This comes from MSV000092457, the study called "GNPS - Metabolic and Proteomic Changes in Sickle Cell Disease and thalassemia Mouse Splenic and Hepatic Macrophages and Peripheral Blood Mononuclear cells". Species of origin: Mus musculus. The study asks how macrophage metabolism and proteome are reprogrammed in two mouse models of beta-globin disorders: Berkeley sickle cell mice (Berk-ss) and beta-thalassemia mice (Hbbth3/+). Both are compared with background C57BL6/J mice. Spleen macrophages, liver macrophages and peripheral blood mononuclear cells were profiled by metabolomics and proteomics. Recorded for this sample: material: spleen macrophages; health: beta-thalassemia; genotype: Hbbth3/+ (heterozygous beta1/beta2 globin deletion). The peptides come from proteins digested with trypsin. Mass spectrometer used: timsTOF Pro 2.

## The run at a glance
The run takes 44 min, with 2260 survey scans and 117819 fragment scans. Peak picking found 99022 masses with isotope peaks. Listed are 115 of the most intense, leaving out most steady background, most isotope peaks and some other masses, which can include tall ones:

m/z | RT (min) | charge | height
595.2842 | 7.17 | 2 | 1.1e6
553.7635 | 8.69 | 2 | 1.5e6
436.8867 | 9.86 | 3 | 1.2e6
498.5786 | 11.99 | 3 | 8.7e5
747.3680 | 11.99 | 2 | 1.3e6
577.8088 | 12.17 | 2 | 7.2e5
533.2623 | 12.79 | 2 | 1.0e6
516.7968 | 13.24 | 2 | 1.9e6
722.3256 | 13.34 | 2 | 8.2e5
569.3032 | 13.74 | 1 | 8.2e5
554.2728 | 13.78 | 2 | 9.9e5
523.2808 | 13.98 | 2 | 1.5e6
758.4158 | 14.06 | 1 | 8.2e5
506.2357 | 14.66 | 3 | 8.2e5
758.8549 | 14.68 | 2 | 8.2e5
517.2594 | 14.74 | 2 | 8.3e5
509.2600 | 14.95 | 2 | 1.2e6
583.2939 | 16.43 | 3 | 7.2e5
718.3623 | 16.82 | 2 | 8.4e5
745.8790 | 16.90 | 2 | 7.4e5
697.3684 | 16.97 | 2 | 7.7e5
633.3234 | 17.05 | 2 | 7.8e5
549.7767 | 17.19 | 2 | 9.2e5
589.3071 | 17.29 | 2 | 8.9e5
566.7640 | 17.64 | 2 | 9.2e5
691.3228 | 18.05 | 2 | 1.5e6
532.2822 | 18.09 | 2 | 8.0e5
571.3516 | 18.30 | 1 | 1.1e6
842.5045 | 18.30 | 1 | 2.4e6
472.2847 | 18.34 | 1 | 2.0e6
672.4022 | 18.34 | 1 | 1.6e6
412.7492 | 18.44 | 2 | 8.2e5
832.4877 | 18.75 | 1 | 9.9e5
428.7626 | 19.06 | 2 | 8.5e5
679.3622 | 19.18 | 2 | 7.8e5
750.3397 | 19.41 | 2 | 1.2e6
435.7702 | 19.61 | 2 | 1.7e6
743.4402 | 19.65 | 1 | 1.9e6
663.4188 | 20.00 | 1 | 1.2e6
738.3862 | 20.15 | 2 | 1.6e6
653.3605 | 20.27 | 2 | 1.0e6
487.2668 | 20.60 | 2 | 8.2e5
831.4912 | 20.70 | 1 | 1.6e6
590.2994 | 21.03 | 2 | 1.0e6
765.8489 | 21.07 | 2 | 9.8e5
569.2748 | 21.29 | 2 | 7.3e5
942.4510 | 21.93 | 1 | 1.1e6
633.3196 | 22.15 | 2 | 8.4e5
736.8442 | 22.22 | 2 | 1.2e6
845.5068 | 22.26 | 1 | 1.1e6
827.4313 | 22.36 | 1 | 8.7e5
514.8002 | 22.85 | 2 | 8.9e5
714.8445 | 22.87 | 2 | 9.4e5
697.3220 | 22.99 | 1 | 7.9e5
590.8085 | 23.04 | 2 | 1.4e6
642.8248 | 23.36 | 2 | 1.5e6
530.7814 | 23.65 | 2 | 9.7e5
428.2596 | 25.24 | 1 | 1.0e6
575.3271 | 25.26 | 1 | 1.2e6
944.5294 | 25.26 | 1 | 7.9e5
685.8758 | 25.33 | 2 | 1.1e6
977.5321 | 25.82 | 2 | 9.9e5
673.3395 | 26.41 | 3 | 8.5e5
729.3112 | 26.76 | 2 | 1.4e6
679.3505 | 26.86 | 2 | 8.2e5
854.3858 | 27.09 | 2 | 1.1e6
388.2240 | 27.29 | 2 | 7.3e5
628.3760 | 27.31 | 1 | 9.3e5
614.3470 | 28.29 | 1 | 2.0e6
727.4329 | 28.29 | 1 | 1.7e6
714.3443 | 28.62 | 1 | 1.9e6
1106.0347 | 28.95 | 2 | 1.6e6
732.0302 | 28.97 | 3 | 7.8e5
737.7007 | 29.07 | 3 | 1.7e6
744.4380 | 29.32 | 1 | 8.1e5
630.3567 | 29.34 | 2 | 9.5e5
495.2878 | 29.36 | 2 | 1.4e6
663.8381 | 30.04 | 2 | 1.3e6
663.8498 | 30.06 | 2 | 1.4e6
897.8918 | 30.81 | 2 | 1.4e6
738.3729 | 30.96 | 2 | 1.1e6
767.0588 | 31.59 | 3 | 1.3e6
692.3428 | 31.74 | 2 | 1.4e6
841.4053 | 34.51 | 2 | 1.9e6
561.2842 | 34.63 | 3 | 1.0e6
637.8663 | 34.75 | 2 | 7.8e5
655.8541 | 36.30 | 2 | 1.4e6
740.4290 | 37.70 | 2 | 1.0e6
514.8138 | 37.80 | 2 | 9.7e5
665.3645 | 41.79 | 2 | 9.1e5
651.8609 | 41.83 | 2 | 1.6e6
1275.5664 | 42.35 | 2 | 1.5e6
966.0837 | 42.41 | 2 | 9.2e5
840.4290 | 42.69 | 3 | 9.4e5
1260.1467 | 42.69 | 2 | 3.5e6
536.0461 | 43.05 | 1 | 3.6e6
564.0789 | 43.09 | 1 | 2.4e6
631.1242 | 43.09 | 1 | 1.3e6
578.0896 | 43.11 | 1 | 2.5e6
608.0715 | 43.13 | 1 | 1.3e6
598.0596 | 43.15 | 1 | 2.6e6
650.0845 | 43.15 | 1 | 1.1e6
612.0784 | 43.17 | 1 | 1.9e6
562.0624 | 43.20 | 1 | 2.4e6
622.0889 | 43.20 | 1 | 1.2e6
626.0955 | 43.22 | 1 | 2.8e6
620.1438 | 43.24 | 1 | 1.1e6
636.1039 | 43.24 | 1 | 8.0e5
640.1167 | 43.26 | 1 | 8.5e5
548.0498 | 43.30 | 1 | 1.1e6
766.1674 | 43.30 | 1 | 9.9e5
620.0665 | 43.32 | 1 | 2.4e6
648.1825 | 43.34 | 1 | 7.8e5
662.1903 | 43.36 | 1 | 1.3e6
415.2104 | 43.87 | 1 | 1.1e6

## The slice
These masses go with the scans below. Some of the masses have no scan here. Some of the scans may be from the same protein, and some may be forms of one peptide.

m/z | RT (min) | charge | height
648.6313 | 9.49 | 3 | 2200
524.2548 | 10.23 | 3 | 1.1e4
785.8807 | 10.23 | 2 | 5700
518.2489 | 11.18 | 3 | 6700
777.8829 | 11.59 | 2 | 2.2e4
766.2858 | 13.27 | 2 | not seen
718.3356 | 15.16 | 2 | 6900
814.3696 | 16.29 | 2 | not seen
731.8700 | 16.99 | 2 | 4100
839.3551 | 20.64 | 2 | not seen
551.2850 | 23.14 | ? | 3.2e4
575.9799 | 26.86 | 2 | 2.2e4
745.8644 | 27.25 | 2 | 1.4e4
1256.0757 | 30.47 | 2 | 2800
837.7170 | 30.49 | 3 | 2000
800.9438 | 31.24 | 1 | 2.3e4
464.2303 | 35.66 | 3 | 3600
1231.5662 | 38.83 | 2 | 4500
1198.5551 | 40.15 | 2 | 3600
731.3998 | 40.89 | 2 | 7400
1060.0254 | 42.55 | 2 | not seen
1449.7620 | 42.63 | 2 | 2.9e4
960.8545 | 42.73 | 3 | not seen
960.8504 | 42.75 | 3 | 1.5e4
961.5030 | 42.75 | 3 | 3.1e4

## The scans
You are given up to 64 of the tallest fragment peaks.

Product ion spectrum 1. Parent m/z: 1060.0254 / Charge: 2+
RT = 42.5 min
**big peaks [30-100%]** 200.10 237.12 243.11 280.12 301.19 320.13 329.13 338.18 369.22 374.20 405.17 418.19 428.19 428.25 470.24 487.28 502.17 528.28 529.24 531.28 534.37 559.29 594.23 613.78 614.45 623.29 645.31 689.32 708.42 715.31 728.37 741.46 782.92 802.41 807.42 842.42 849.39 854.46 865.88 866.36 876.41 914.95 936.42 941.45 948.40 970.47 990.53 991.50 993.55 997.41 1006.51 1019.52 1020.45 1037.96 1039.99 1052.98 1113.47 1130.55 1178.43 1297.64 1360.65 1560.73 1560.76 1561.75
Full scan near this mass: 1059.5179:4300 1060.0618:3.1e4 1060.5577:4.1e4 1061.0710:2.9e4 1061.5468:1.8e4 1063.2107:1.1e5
Call: MGASLVSIETAAESSFLSYR
Reliability: 60%
Close rivals: anything else (40%)
Source protein: Macrophage mannose receptor 1 (Mrc1, Q61830), if the peptide is right
Fragment annotation: 1560.76 is y14, 970.47 is y8-H2O, 329.13 is b4-H2O, 1130.55 is y10, 338.18 is y2, 1360.65 is y12

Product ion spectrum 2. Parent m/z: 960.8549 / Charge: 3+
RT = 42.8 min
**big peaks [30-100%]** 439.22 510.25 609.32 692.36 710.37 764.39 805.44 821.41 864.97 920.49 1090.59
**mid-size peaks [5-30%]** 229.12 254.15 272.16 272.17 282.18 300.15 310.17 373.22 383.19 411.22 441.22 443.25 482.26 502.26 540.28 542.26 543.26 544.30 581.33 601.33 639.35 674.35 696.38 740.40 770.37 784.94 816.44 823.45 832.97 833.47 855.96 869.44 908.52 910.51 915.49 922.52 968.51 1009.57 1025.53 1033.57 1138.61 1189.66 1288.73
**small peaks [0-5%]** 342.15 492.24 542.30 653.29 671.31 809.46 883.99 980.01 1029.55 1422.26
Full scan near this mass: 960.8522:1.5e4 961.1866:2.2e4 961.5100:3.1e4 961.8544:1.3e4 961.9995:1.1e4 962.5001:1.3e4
Call: [-18.0106]-EVVEAVTIVETPPM[+15.9949]VVVGIVGYVETPR
Reliability: 70%
Close rivals: [-18.0106]-EVVEAVTIVETPP[+15.9949]MVVVGIVGYVETPR (5%); anything else (25%)
The doubt is over which residue is modified.
Source protein: Large ribosomal subunit protein uL3 (Rpl3, P27659), if the peptide is right
Fragment annotation for the leading candidate: 864.97 is y16++, 510.25 is b5, 692.36 is b7-H2O, 821.41 is y7, 805.44 is b8-H2O, 439.22 is b4, 1090.59 is y10, 920.49 is y8, 609.32 is b6, 710.37 is b7, 764.39 is y6, 1189.66 is y11, 373.22 is y3, 915.49 is y17++, 833.47 is y16-CH4SO++ isotope, 441.22 is int. PPM[+15.9949]V, 310.17 is b3, 540.28 is int. PPM[+15.9949]VV, 823.45 is b8, 1033.57 is y9, 601.33 is y5, 922.52 is b9, 502.26 is y4, 832.97 is y16-CH4SO++, 816.44 is y15++, 581.33 is a6, 1288.73 is y12, 229.12 is int. VE, 443.25 is int. TIVE, 272.17 is y2, 282.18 is a3, 482.26 is a5, 411.22 is y7++, 855.96 is y16-H2O++, 542.30 is int. PM[+15.9949]VVV, 1029.55 is y19++, 342.15 is int. PPM[+15.9949], 492.24 is b5-H2O, 980.01 is y18++

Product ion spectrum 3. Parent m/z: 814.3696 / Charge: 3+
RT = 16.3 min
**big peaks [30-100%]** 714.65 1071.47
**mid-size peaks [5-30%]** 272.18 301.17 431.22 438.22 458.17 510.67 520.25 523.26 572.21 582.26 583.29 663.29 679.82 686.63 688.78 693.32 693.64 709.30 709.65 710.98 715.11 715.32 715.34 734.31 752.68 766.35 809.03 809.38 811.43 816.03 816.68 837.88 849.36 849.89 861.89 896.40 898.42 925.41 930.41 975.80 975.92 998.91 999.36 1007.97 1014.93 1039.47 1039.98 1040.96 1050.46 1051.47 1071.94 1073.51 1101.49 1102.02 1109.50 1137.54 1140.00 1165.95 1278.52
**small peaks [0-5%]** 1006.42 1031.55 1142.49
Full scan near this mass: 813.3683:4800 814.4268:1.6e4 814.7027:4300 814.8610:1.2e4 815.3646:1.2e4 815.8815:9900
Call: WLPGEPSHENNRQEDC[+57.0215]VVM[+15.9949]K
Reliability: 60%
Close rivals: anything else (40%)
Source protein: Macrophage mannose receptor 1 (Mrc1, Q61830), if the peptide is right
Fragment annotation: 714.65 is y18+++, 1071.47 is y18++, 272.18 is a2, 1039.98 is y18-CH4SO++ isotope, 837.88 is b14++, 582.26 is y9-NH3++, 1039.47 is y18-CH4SO++, 896.40 is y7, 583.29 is b5, 1006.42 is y8-H2O

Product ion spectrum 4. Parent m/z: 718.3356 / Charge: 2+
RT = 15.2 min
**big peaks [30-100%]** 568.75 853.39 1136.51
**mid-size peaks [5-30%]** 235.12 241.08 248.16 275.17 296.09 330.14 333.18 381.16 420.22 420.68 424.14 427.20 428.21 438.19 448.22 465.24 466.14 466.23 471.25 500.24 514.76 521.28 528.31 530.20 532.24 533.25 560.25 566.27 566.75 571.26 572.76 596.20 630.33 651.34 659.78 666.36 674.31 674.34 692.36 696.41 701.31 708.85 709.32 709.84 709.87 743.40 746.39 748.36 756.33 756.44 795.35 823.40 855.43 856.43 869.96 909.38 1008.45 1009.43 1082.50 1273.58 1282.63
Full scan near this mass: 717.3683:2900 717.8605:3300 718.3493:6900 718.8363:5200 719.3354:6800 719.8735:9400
Call: WLPGEPSHENNR
Reliability: 90%
Source protein: Macrophage mannose receptor 1 (Mrc1, Q61830)
Fragment annotation: 568.75 is y10++, 1136.51 is y10, 853.39 is y7, 756.33 is y6, 427.20 is y7++, 532.24 is y4

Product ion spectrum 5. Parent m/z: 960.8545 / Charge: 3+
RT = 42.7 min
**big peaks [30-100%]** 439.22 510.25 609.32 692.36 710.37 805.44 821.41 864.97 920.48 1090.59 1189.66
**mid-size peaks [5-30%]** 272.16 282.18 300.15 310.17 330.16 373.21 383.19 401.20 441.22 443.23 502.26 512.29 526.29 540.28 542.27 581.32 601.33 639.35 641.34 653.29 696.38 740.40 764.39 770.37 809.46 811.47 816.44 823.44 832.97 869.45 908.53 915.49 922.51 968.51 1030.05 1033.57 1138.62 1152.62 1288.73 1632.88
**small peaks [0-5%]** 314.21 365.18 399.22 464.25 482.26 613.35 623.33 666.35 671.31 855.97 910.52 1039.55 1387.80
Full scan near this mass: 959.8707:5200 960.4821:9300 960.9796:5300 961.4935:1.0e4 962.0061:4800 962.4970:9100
Call: [-18.0106]-EVVEAVTIVETPPM[+15.9949]VVVGIVGYVETPR
Reliability: 70%
Close rivals: [-18.0106]-EVVEAVTIVETPP[+15.9949]MVVVGIVGYVETPR (5%); anything else (25%)
The doubt is over which residue is modified.
Source protein: Large ribosomal subunit protein uL3 (Rpl3, P27659), if the peptide is right
Fragment annotation for the leading candidate: 510.25 is b5, 864.97 is y16++, 439.22 is b4, 821.41 is y7, 1090.59 is y10, 692.36 is b7-H2O, 805.44 is b8-H2O, 609.32 is b6, 920.48 is y8, 710.37 is b7, 1189.66 is y11, 310.17 is b3, 540.28 is int. PPM[+15.9949]VV, 639.35 is int. PPM[+15.9949]VVV, 832.97 is y16-CH4SO++, 441.22 is int. PPM[+15.9949]V, 764.39 is y6, 915.49 is y17++, 601.33 is y5, 922.51 is b9, 1288.73 is y12, 300.15 is int. VEA, 1033.57 is y9, 373.21 is y3, 502.26 is y4, 581.32 is a6, 816.44 is y15++, 401.20 is int. EAVT, 330.16 is int. VET, 282.18 is a3, 1152.62 is b11, 855.97 is y16-H2O++, 314.21 is int. VTI, 399.22 is int. VVEA, 1387.80 is y13, 482.26 is a5

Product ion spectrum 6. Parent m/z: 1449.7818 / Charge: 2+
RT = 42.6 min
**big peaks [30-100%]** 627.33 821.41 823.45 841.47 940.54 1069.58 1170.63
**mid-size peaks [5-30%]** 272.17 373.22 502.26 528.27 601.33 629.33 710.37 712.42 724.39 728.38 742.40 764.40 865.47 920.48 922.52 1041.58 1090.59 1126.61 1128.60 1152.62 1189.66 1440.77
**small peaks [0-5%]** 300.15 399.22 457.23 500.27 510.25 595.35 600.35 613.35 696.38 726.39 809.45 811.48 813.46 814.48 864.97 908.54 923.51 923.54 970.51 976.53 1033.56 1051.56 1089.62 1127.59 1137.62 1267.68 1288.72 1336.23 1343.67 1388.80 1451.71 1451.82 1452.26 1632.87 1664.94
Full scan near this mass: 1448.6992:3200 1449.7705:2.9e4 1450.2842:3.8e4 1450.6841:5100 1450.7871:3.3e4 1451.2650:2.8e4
Call: EVVEAVTIVETPPM[+15.9949]VVVGIVGYVETPR
Reliability: 98%
Source protein: Large ribosomal subunit protein uL3 (Rpl3, P27659)
Fragment annotation: 1170.63 is b11, 823.45 is b8-H2O, 1069.58 is b10, 841.47 is b8, 940.54 is b9, 627.33 is b6, 821.41 is y7, 1152.62 is b11-H2O, 272.17 is y2, 601.33 is y5, 502.26 is y4, 728.38 is b7, 710.37 is b7-H2O, 920.48 is y8, 373.22 is y3, 528.27 is b5, 1090.59 is y10, 1189.66 is y11, 865.47 is y16++ isotope, 764.40 is y6, 1440.77 is prec-H2O++, 1041.58 is a10, 922.52 is b9-H2O, 864.97 is y16++, 1051.56 is b10-H2O, 1033.56 is y9, 500.27 is a5, 457.23 is b4, 1288.72 is y12, 300.15 is int. VEA, 510.25 is b5-H2O, 1267.68 is b12, 1664.94 is y16-CH4SO

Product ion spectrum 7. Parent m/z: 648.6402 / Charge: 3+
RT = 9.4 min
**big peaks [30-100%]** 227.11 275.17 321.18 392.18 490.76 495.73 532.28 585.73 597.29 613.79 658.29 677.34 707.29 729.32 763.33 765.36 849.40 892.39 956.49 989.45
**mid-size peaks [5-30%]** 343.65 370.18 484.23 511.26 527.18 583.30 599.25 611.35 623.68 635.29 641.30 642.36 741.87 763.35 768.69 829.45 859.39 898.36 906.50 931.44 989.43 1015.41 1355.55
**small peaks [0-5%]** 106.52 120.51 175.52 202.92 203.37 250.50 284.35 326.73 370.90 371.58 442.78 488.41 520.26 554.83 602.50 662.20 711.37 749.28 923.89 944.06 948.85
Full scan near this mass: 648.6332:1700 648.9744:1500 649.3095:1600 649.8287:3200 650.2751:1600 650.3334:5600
Call: M[+15.9949]VSQSHAVVPEGADKGC[+57.0215]R
Reliability: 99%
Source protein: Macrophage mannose receptor 1 (Mrc1, Q61830)
Fragment annotation: 392.18 is y3, 989.45 is y9, 849.40 is y16++, 892.39 is y8, 763.35 is y7, 343.65 is b6++, 635.29 is y5, 741.87 is y14++, 520.26 is y4

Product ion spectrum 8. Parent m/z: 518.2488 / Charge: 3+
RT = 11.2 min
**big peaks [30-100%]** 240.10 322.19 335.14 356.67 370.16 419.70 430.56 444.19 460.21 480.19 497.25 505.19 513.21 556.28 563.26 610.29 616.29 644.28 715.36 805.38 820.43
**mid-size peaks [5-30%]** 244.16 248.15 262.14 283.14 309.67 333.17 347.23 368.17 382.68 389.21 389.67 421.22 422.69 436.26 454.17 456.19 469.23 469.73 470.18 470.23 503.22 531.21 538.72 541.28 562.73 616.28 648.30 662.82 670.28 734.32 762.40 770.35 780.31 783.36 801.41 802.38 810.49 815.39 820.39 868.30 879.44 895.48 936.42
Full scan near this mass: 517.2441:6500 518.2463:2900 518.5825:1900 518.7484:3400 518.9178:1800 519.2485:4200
Call: not identified

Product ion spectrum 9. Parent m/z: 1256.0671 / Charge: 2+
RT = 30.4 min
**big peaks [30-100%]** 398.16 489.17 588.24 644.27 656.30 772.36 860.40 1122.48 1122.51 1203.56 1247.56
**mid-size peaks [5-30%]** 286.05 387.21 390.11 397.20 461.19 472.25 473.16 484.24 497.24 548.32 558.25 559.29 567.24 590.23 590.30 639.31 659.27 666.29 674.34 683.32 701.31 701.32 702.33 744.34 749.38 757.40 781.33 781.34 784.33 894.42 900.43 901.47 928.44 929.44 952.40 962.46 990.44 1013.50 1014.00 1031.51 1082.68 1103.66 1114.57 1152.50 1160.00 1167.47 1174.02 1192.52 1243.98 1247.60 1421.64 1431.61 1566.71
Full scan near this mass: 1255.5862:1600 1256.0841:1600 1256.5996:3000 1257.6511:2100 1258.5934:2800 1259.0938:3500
Call: NDC[+57.0215]VVLASSSGLWNNIHC[+57.0215]SSYK
Reliability: 99%
Source protein: Macrophage mannose receptor 1 (Mrc1, Q61830)
Fragment annotation: 588.24 is b5, 772.36 is b7, 1247.56 is prec-NH3++, 489.17 is b4, 1203.56 is b12, 644.27 is y5, 1122.51 is y9, 781.33 is y6, 701.32 is b6, 702.33 is y11-H2O++, 894.42 is y7, 1421.64 is y11, 484.24 is y4, 990.44 is y8-H2O, 683.32 is b6-H2O, 962.46 is y17++, 1174.02 is b21-H2O++, 390.11 is b3, 397.20 is y3

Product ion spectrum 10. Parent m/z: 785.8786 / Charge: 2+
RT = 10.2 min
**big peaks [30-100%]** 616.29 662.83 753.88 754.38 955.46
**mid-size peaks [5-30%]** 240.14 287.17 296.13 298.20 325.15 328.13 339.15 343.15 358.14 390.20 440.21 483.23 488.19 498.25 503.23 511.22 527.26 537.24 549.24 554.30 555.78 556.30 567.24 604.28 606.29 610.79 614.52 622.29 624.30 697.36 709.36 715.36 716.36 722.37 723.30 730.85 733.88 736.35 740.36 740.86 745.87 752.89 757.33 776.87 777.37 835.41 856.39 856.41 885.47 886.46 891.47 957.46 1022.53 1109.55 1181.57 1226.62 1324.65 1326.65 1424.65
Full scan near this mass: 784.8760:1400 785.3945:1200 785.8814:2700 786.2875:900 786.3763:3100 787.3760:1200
Relative to scan 7, this peptide measures about 373.16 Da lighter. Moved by the same mass, divided by the ion's charge: that scan's y7 to 390.20 (y4 here), y9 to 616.29 (y6 here), y16++ to 662.83 (y13++ here).
Call: M[+15.9949]VSQSHAVVPEGADK
Reliability: 99%
Source protein: Macrophage mannose receptor 1 (Mrc1, Q61830)
Fragment annotation: 616.29 is y6, 754.38 is prec-CH4SO++ isotope, 753.88 is prec-CH4SO++, 955.46 is b9, 662.83 is y13++, 715.36 is y7, 885.47 is y9, 390.20 is y4, 1022.53 is y10, 757.33 is b7, 856.39 is b8, 777.37 is prec-NH3++, 891.47 is b9-CH4SO, 1324.65 is y13, 1181.57 is b11, 1109.55 is y11, 1424.65 is b14, 776.87 is prec-H2O++, 697.36 is y7-H2O, 549.24 is b5, 610.79 is b12-H2O++, 622.29 is b6-CH4SO

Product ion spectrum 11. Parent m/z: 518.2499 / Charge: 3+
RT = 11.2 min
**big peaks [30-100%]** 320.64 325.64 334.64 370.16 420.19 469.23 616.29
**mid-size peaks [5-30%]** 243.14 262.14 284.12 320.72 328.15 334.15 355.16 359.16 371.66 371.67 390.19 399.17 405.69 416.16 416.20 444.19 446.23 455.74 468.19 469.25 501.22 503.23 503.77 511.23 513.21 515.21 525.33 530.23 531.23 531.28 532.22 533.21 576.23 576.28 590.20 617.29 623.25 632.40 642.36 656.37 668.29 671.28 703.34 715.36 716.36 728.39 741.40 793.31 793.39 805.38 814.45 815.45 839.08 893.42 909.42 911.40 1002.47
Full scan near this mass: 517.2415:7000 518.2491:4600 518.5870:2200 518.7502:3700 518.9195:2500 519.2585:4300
Call: M[+15.9949]VSQS[-18.0106]HAVVPEGADK
Reliability: 45%
Close rivals: M[+15.9949]VS[-18.0106]QSHAVVPEGADK (40%); anything else (15%)
The doubt is over which residue is modified.
Source protein: Macrophage mannose receptor 1 (Mrc1, Q61830)
Fragment annotation for the leading candidate: 616.29 is y6, 370.16 is b7++, 334.64 is b6++, 325.64 is b6-H2O++, 469.23 is b9++, 513.21 is b5-H2O, 355.16 is int. PEGA, 390.19 is y4, 715.36 is y7, 284.12 is int. PEG, 262.14 is y2

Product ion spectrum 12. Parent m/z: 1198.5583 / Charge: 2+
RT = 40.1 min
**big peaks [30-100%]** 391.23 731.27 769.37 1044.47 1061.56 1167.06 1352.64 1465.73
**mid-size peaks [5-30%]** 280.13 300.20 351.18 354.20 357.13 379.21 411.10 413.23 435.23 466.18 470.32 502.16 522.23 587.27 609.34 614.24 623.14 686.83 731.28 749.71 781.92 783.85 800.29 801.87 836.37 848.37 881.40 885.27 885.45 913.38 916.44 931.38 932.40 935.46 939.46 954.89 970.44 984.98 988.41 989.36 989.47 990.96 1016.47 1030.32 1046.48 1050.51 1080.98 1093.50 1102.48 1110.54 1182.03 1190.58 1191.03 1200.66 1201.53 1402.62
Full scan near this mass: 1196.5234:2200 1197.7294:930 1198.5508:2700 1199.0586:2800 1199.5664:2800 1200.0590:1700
Call: GYEAM[+15.9949]YSLLGNANGAVC[+57.0215]AFPFK
Reliability: 90%
Source protein: Macrophage mannose receptor 1 (Mrc1, Q61830)
Fragment annotation: 1352.64 is y13, 391.23 is y3, 1044.47 is b9, 769.37 is y6, 731.27 is b6, 1465.73 is y14, 1016.47 is a9, 931.38 is b8, 1110.54 is y10, 913.38 is b8-H2O, 1093.50 is y10-NH3, 800.29 is b7-H2O, 609.34 is y5, 939.46 is y8

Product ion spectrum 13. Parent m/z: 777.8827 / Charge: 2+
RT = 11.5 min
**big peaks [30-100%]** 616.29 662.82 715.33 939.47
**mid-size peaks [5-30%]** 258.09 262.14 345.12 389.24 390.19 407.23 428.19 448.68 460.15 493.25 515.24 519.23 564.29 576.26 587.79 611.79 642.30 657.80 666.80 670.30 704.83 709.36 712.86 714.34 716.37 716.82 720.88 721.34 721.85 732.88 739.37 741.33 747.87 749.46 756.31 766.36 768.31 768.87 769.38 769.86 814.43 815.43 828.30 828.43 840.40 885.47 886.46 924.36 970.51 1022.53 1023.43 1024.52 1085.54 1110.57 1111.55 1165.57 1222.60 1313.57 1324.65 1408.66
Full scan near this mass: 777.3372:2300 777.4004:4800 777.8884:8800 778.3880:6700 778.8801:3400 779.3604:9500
Relative to scan 10, the neutral mass is about 15.99 Da lighter. The peaks in common include scan 10's y4, y6, y9, y10, y13 and y13++. Moved by the same mass: that scan's b7 to 741.33, b8 to 840.40, b9 to 939.47, b11 to 1165.57, b14 to 1408.66.
Call: MVSQSHAVVPEGADK
Reliability: 99%
Source protein: Macrophage mannose receptor 1 (Mrc1, Q61830)
Fragment annotation: 616.29 is y6, 939.47 is b9, 662.82 is y13++, 741.33 is b7, 1022.53 is y10, 840.40 is b8, 704.83 is b14++, 885.47 is y9, 769.38 is prec-NH3++, 768.87 is prec-H2O++, 814.43 is y8, 390.19 is y4, 1324.65 is y13, 642.30 is a6, 1165.57 is b11, 262.14 is y2, 670.30 is b6, 515.24 is b5-H2O, 428.19 is b4-H2O, 1222.60 is b12, 519.23 is y5, 611.79 is b12++, 1408.66 is b14

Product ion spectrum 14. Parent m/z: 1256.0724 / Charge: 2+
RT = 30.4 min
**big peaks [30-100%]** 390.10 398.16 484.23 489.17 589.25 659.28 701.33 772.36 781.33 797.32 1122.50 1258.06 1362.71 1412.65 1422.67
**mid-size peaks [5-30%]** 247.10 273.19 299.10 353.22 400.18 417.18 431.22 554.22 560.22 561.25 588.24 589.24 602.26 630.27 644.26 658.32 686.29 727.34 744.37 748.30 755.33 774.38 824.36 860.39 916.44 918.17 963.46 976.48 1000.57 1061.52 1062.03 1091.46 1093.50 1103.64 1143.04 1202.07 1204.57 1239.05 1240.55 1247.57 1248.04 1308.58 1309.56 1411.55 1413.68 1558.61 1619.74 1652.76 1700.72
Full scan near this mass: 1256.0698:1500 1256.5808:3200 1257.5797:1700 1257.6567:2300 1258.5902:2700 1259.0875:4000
The same precursor as scan 9 and at about the same time. Shared peaks include scan 9's b3, b4, b5, b6, b7, y5, y6 and y9.
Call: NDC[+57.0215]VVLASSSGLWNNIHC[+57.0215]SSYK
Reliability: 90%
Source protein: Macrophage mannose receptor 1 (Mrc1, Q61830)
Fragment annotation: 489.17 is b4, 781.33 is y6, 772.36 is b7, 1122.50 is y9, 390.10 is b3, 701.33 is b6, 588.24 is b5, 1308.58 is y10, 1247.57 is prec-NH3++, 1652.76 is y14, 755.33 is b7-NH3, 644.26 is y5, 744.37 is a7, 1061.52 is y19++

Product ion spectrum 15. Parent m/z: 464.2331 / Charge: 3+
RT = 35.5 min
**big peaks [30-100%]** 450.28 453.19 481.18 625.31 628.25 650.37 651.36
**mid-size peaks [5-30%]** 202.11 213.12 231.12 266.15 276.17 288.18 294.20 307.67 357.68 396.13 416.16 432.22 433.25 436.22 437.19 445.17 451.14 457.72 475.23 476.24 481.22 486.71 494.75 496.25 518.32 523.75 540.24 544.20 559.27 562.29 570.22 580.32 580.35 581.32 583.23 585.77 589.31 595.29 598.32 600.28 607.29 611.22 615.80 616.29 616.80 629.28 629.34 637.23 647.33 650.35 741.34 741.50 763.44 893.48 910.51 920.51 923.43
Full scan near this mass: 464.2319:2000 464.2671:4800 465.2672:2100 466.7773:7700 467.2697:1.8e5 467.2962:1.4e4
Call: M[+15.9949]VN[-17.0265]HFIAEFKR
Reliability: 30%
Close rivals: anything else (70%)
Source protein: Heat shock cognate 71 kDa protein (Hspa8, P63017), if the peptide is right
Fragment annotation: 481.18 is b4, 450.28 is y3, 628.25 is b5, 453.19 is a4, 763.44 is y6, 611.22 is b5-NH3, 741.34 is b6, 910.51 is y7, 600.28 is b10-NH3++, 893.48 is y7-NH3

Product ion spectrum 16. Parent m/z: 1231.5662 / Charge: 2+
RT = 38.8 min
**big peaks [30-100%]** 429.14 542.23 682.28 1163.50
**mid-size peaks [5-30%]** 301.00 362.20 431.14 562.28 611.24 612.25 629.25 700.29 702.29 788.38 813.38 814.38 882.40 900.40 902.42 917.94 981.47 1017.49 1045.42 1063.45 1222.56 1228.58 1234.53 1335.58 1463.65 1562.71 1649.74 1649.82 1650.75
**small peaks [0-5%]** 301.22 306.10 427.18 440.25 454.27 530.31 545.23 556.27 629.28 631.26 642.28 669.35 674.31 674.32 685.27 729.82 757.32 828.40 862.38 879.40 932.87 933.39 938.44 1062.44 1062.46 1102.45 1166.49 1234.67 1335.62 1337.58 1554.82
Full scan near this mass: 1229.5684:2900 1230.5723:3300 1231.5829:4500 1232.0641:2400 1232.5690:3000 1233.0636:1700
Call: C[+39.9949]VDALSAISVQTATC[+57.0215]NPEAESQK
Reliability: 70%
Close rivals: anything else (30%)
Source protein: Macrophage mannose receptor 1 (Mrc1, Q61830), if the peptide is right
Fragment annotation: 682.28 is b7-H2O, 542.23 is b5, 429.14 is b4, 1163.50 is y10, 981.47 is b10-H2O, 813.38 is b8, 882.40 is b9-H2O, 788.38 is y7, 1463.65 is y13, 629.25 is b6, 700.29 is b7, 1650.75 is y15 isotope, 362.20 is y3, 1228.58 is b12, 902.42 is y8, 1335.58 is y12, 562.28 is y5, 611.24 is b6-H2O, 900.40 is b9, 1649.74 is y15, 1562.71 is y14, 1234.53 is y11, 1045.42 is y9-NH3, 1017.49 is y19++, 1222.56 is prec-H2O++, 1062.46 is y9, 674.31 is y6-NH3

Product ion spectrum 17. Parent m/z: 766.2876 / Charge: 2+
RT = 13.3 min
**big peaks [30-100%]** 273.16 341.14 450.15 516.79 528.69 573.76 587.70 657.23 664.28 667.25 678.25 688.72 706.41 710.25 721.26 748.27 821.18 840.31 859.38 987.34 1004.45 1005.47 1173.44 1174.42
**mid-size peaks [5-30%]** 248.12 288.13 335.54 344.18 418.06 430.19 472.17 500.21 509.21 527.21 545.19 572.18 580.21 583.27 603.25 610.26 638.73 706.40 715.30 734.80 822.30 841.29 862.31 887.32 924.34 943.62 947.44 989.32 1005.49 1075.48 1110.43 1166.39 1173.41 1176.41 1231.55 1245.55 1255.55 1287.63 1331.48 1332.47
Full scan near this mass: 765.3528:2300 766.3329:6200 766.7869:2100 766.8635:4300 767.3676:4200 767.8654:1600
Call: EAGTWM[+15.9949]DDTC[+57.0215]DSK
Reliability: 99%
Source protein: Macrophage mannose receptor 1 (Mrc1, Q61830)
Fragment annotation: 987.34 is y8, 840.31 is y7, 341.14 is b4-H2O, 657.23 is y11-H2O++, 509.21 is y4, 1332.47 is y11 isotope, 822.30 is y7-H2O, 1331.48 is y11, 527.21 is b5-H2O, 1173.41 is y9, 610.26 is y5

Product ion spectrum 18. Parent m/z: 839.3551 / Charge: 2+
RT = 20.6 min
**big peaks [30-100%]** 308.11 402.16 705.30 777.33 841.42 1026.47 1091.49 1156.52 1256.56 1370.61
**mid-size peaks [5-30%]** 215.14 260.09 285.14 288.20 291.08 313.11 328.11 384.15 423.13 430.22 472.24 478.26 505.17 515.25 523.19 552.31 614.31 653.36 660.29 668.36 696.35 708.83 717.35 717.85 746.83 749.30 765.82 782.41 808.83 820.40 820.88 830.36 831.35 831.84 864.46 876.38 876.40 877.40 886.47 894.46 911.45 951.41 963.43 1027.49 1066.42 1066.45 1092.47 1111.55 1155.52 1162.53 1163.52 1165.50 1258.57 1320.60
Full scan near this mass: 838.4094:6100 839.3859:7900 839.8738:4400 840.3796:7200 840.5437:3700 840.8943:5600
Call: FC[+57.0215]NTEDEETTYLR
Reliability: 99%
Source protein: STING ER exit protein (Steep1, Q8VDP2)
Fragment annotation: 1256.56 is y10, 1026.47 is y8, 308.11 is b2, 1370.61 is y11, 1156.52 is y9 isotope, 830.36 is prec-H2O++, 653.36 is y5, 782.41 is y6, 1155.52 is y9, 505.17 is int. C[+57.0215]NTE, 523.19 is b4, 765.82 is y12++, 552.31 is y4, 911.45 is y7
Probable co-eluting peptide: EILGTAQSVGC[+57.0215]NVDGR, 2+, precursor 838.40. Ions: 777.33 is y7, 876.40 is y8, 963.43 is y9, 1091.49 is y10, 1162.53 is y11, 1320.60 is y13

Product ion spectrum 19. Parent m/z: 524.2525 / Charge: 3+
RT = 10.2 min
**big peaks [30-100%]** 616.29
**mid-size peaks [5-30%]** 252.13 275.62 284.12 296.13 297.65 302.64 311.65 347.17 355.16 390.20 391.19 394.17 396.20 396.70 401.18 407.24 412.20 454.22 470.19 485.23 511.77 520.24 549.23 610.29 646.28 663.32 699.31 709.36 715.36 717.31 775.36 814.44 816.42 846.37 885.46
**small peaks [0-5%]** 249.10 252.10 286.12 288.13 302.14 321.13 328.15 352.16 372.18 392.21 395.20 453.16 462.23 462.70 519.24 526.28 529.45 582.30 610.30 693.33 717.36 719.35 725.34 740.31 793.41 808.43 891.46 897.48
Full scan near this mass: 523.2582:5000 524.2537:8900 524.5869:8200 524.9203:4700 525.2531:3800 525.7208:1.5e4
Same neutral mass as scan 10, in a different charge state and at about the same time. Recurring here: scan 10's b5, y4, y6, y7 and y9.
Call: M[+15.9949]VSQSHAVVPEGADK
Reliability: 99%
Source protein: Macrophage mannose receptor 1 (Mrc1, Q61830)
Fragment annotation: 616.29 is y6, 390.20 is y4, 715.36 is y7, 470.19 is int. PEGAD, 485.23 is b5-CH4SO, 511.77 is y10++, 355.16 is int. PEGA, 549.23 is b5, 814.44 is y8, 885.46 is y9, 407.24 is int. HAVV, 372.18 is y4-H2O, 395.20 is int. SHAV, 693.33 is b7-CH4SO, 610.30 is y12-H2O++, 740.31 is b7-NH3, 519.24 is y5

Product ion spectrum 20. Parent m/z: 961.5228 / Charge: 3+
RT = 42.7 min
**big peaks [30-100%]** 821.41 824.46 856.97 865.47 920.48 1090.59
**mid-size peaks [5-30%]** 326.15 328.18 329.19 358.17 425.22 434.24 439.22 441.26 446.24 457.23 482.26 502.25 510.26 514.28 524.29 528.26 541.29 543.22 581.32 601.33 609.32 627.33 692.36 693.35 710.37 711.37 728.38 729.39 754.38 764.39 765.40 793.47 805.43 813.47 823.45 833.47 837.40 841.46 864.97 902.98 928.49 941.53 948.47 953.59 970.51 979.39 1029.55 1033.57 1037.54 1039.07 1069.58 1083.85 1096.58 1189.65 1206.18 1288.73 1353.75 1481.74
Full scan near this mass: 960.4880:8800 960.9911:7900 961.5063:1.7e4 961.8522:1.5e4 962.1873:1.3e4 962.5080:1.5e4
Relative to scan 6, this peptide measures about 16.00 Da lighter. Shared peaks include that scan's y5, y6, y7, y8, y9, y10, y11 and y12. Shifted by that mass, divided by the ion's charge: scan 6's y16++ to 856.97.
Call: EVVEAVTIVETPPMVVVGIVGYVETPR
Reliability: 99%
Source protein: Large ribosomal subunit protein uL3 (Rpl3, P27659)
Fragment annotation: 821.41 is y7, 920.48 is y8, 856.97 is y16++, 1090.59 is y10, 627.33 is b6, 528.26 is b5, 841.46 is b8, 510.26 is b5-H2O, 609.32 is b6-H2O, 328.18 is b3, 823.45 is b8-H2O, 425.22 is int. PPMV, 524.29 is int. PPMVV, 1069.58 is b10, 813.47 is a8, 710.37 is b7-H2O, 326.15 is int. PPM, 601.33 is y5, 439.22 is b4-H2O, 1033.57 is y9, 728.38 is b7, 1288.73 is y12, 457.23 is b4, 502.25 is y4, 764.39 is y6, 1189.65 is y11

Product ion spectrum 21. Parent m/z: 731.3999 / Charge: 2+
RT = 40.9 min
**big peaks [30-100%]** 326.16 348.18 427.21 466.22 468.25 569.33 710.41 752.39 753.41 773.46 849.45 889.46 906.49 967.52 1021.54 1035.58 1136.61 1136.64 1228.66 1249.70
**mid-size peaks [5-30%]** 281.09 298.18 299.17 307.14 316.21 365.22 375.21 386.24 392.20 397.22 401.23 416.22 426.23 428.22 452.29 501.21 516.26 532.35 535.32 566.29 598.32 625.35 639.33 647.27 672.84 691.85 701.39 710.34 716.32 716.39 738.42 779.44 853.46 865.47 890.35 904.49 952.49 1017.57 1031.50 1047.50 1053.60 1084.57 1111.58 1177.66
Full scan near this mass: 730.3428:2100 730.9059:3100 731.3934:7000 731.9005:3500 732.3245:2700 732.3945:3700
Call: DPLTGILYQINSK
Reliability: 99%
Source protein: Macrophage mannose receptor 1 (Mrc1, Q61830)
Fragment annotation: 1035.58 is y9, 710.41 is b7, 1136.64 is y10, 348.18 is y3, 466.22 is b5-H2O, 427.21 is b4, 1249.70 is y11, 1228.66 is b11, 326.16 is b3, 752.39 is y6, 865.47 is y7, 625.35 is y11++, 298.18 is a3, 1017.57 is y9-H2O

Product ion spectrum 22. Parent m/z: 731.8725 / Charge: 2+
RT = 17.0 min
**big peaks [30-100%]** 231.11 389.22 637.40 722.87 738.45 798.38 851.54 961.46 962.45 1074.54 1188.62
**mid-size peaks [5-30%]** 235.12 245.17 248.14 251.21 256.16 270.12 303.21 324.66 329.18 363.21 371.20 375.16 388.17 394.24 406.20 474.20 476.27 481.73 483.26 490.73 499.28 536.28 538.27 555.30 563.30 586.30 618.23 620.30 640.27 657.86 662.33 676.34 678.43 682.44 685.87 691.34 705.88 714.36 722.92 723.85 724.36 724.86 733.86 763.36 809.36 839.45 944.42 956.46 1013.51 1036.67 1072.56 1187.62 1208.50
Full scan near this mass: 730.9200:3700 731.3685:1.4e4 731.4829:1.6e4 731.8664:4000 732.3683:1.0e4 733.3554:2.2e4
Call: QFLIYNEDHKR
Reliability: 99%
Source protein: Macrophage mannose receptor 1 (Mrc1, Q61830)
Fragment annotation: 798.38 is y6, 961.46 is y7, 722.87 is prec-H2O++, 389.22 is b3, 1074.54 is y8, 538.27 is y4-NH3, 1187.62 is y9, 371.20 is b3-H2O, 555.30 is y4, 944.42 is y7-NH3, 248.14 is a2, 303.21 is y2

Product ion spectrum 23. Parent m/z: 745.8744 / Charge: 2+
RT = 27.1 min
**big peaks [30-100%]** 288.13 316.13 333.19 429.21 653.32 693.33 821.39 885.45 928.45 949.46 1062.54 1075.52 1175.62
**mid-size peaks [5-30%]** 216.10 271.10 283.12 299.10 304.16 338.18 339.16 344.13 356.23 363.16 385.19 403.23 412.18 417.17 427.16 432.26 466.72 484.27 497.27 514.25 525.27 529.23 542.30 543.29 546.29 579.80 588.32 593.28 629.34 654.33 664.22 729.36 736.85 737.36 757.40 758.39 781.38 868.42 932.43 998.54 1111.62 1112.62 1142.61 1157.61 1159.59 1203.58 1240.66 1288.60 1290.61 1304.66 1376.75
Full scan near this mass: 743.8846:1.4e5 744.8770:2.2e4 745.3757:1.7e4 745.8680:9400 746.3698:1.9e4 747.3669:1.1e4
Call: WELLQQM[+15.9949]NVGTR
Reliability: 90%
Source protein: Keratin, type II cytoskeletal 2 epidermal (KRT2, P35908, Homo sapiens) (or a close relative), a common contaminant
Fragment annotation: 316.13 is b2, 949.46 is y8, 429.21 is b3, 288.13 is a2, 693.33 is y6, 1175.62 is y10, 1062.54 is y9, 821.39 is y7, 653.32 is b5-NH3, 333.19 is y3, 885.45 is y8-CH4SO, 998.54 is y9-CH4SO, 757.40 is y7-CH4SO, 546.29 is y5, 781.38 is b6-NH3, 1112.62 is y10-CH4SO isotope, 1111.62 is y10-CH4SO, 432.26 is y4, 588.32 is y10++, 629.34 is y6-CH4SO, 737.36 is prec-NH3++, 542.30 is b4, 932.43 is y8-NH3, 1240.66 is y11-CH4SO, 466.72 is y8-NH3++, 1304.66 is y11, 579.80 is y10-NH3++, 1157.61 is y10-H2O
Probable co-eluting peptide: NSSQFFQSYVER, 2+, precursor 746.35. Ions: 403.23 is y3, 417.17 is b4, 928.45 is y7, 1075.52 is y8, 1203.58 is y9, 1290.61 is y10

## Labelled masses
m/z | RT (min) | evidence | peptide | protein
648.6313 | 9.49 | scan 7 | M[+15.9949]VSQSHAVVPEGADKGC[+57.0215]R | Mrc1
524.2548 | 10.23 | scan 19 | M[+15.9949]VSQSHAVVPEGADK | Mrc1
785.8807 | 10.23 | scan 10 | M[+15.9949]VSQSHAVVPEGADK | Mrc1
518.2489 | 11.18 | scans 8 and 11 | M[+15.9949]VSQS[-18.0106]HAVVPEGADK (site uncertain) | Mrc1
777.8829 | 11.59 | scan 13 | MVSQSHAVVPEGADK | Mrc1
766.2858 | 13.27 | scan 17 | EAGTWM[+15.9949]DDTC[+57.0215]DSK | Mrc1
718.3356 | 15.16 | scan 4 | WLPGEPSHENNR | Mrc1
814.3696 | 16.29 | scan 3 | WLPGEPSHENNRQEDC[+57.0215]VVM[+15.9949]K (uncertain) | Mrc1, if the peptide is right
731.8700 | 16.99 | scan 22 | QFLIYNEDHKR | Mrc1
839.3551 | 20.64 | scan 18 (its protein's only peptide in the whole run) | FC[+57.0215]NTEDEETTYLR | Steep1 (rests on one peptide)
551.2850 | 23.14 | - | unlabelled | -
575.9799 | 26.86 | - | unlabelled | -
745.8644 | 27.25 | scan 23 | WELLQQM[+15.9949]NVGTR | KRT2 of Homo sapiens (or a close relative), a contaminant
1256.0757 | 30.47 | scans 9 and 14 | NDC[+57.0215]VVLASSSGLWNNIHC[+57.0215]SSYK | Mrc1
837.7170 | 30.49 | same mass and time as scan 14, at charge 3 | NDC[+57.0215]VVLASSSGLWNNIHC[+57.0215]SSYK | Mrc1
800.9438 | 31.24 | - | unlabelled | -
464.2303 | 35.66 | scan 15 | M[+15.9949]VN[-17.0265]HFIAEFKR (only a guess) | Hspa8, if the peptide is right
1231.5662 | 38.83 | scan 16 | C[+39.9949]VDALSAISVQTATC[+57.0215]NPEAESQK (uncertain) | Mrc1, if the peptide is right
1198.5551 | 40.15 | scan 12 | GYEAM[+15.9949]YSLLGNANGAVC[+57.0215]AFPFK | Mrc1
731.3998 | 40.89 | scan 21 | DPLTGILYQINSK | Mrc1
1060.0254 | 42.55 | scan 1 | MGASLVSIETAAESSFLSYR (uncertain) | Mrc1, if the peptide is right
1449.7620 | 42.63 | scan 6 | EVVEAVTIVETPPM[+15.9949]VVVGIVGYVETPR | Rpl3
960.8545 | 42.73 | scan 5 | [-18.0106]-EVVEAVTIVETPPM[+15.9949]VVVGIVGYVETPR (uncertain) | Rpl3, if the peptide is right
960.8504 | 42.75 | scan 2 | [-18.0106]-EVVEAVTIVETPPM[+15.9949]VVVGIVGYVETPR (uncertain) | Rpl3, if the peptide is right
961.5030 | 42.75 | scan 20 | EVVEAVTIVETPPMVVVGIVGYVETPR | Rpl3

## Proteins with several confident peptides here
- Scans 4, 7, 9, 10, 11, 12, 13, 14, 17, 19, 21 and 22: 8 peptides of Macrophage mannose receptor 1 (Mrc1, Q61830). These scans cover residues 24-34, 152-173, 223-235, 448-459, 488-505, 1061-1073 and 1329-1350 of its 1456 residues. Scans 1, 3 and 16 may belong here too.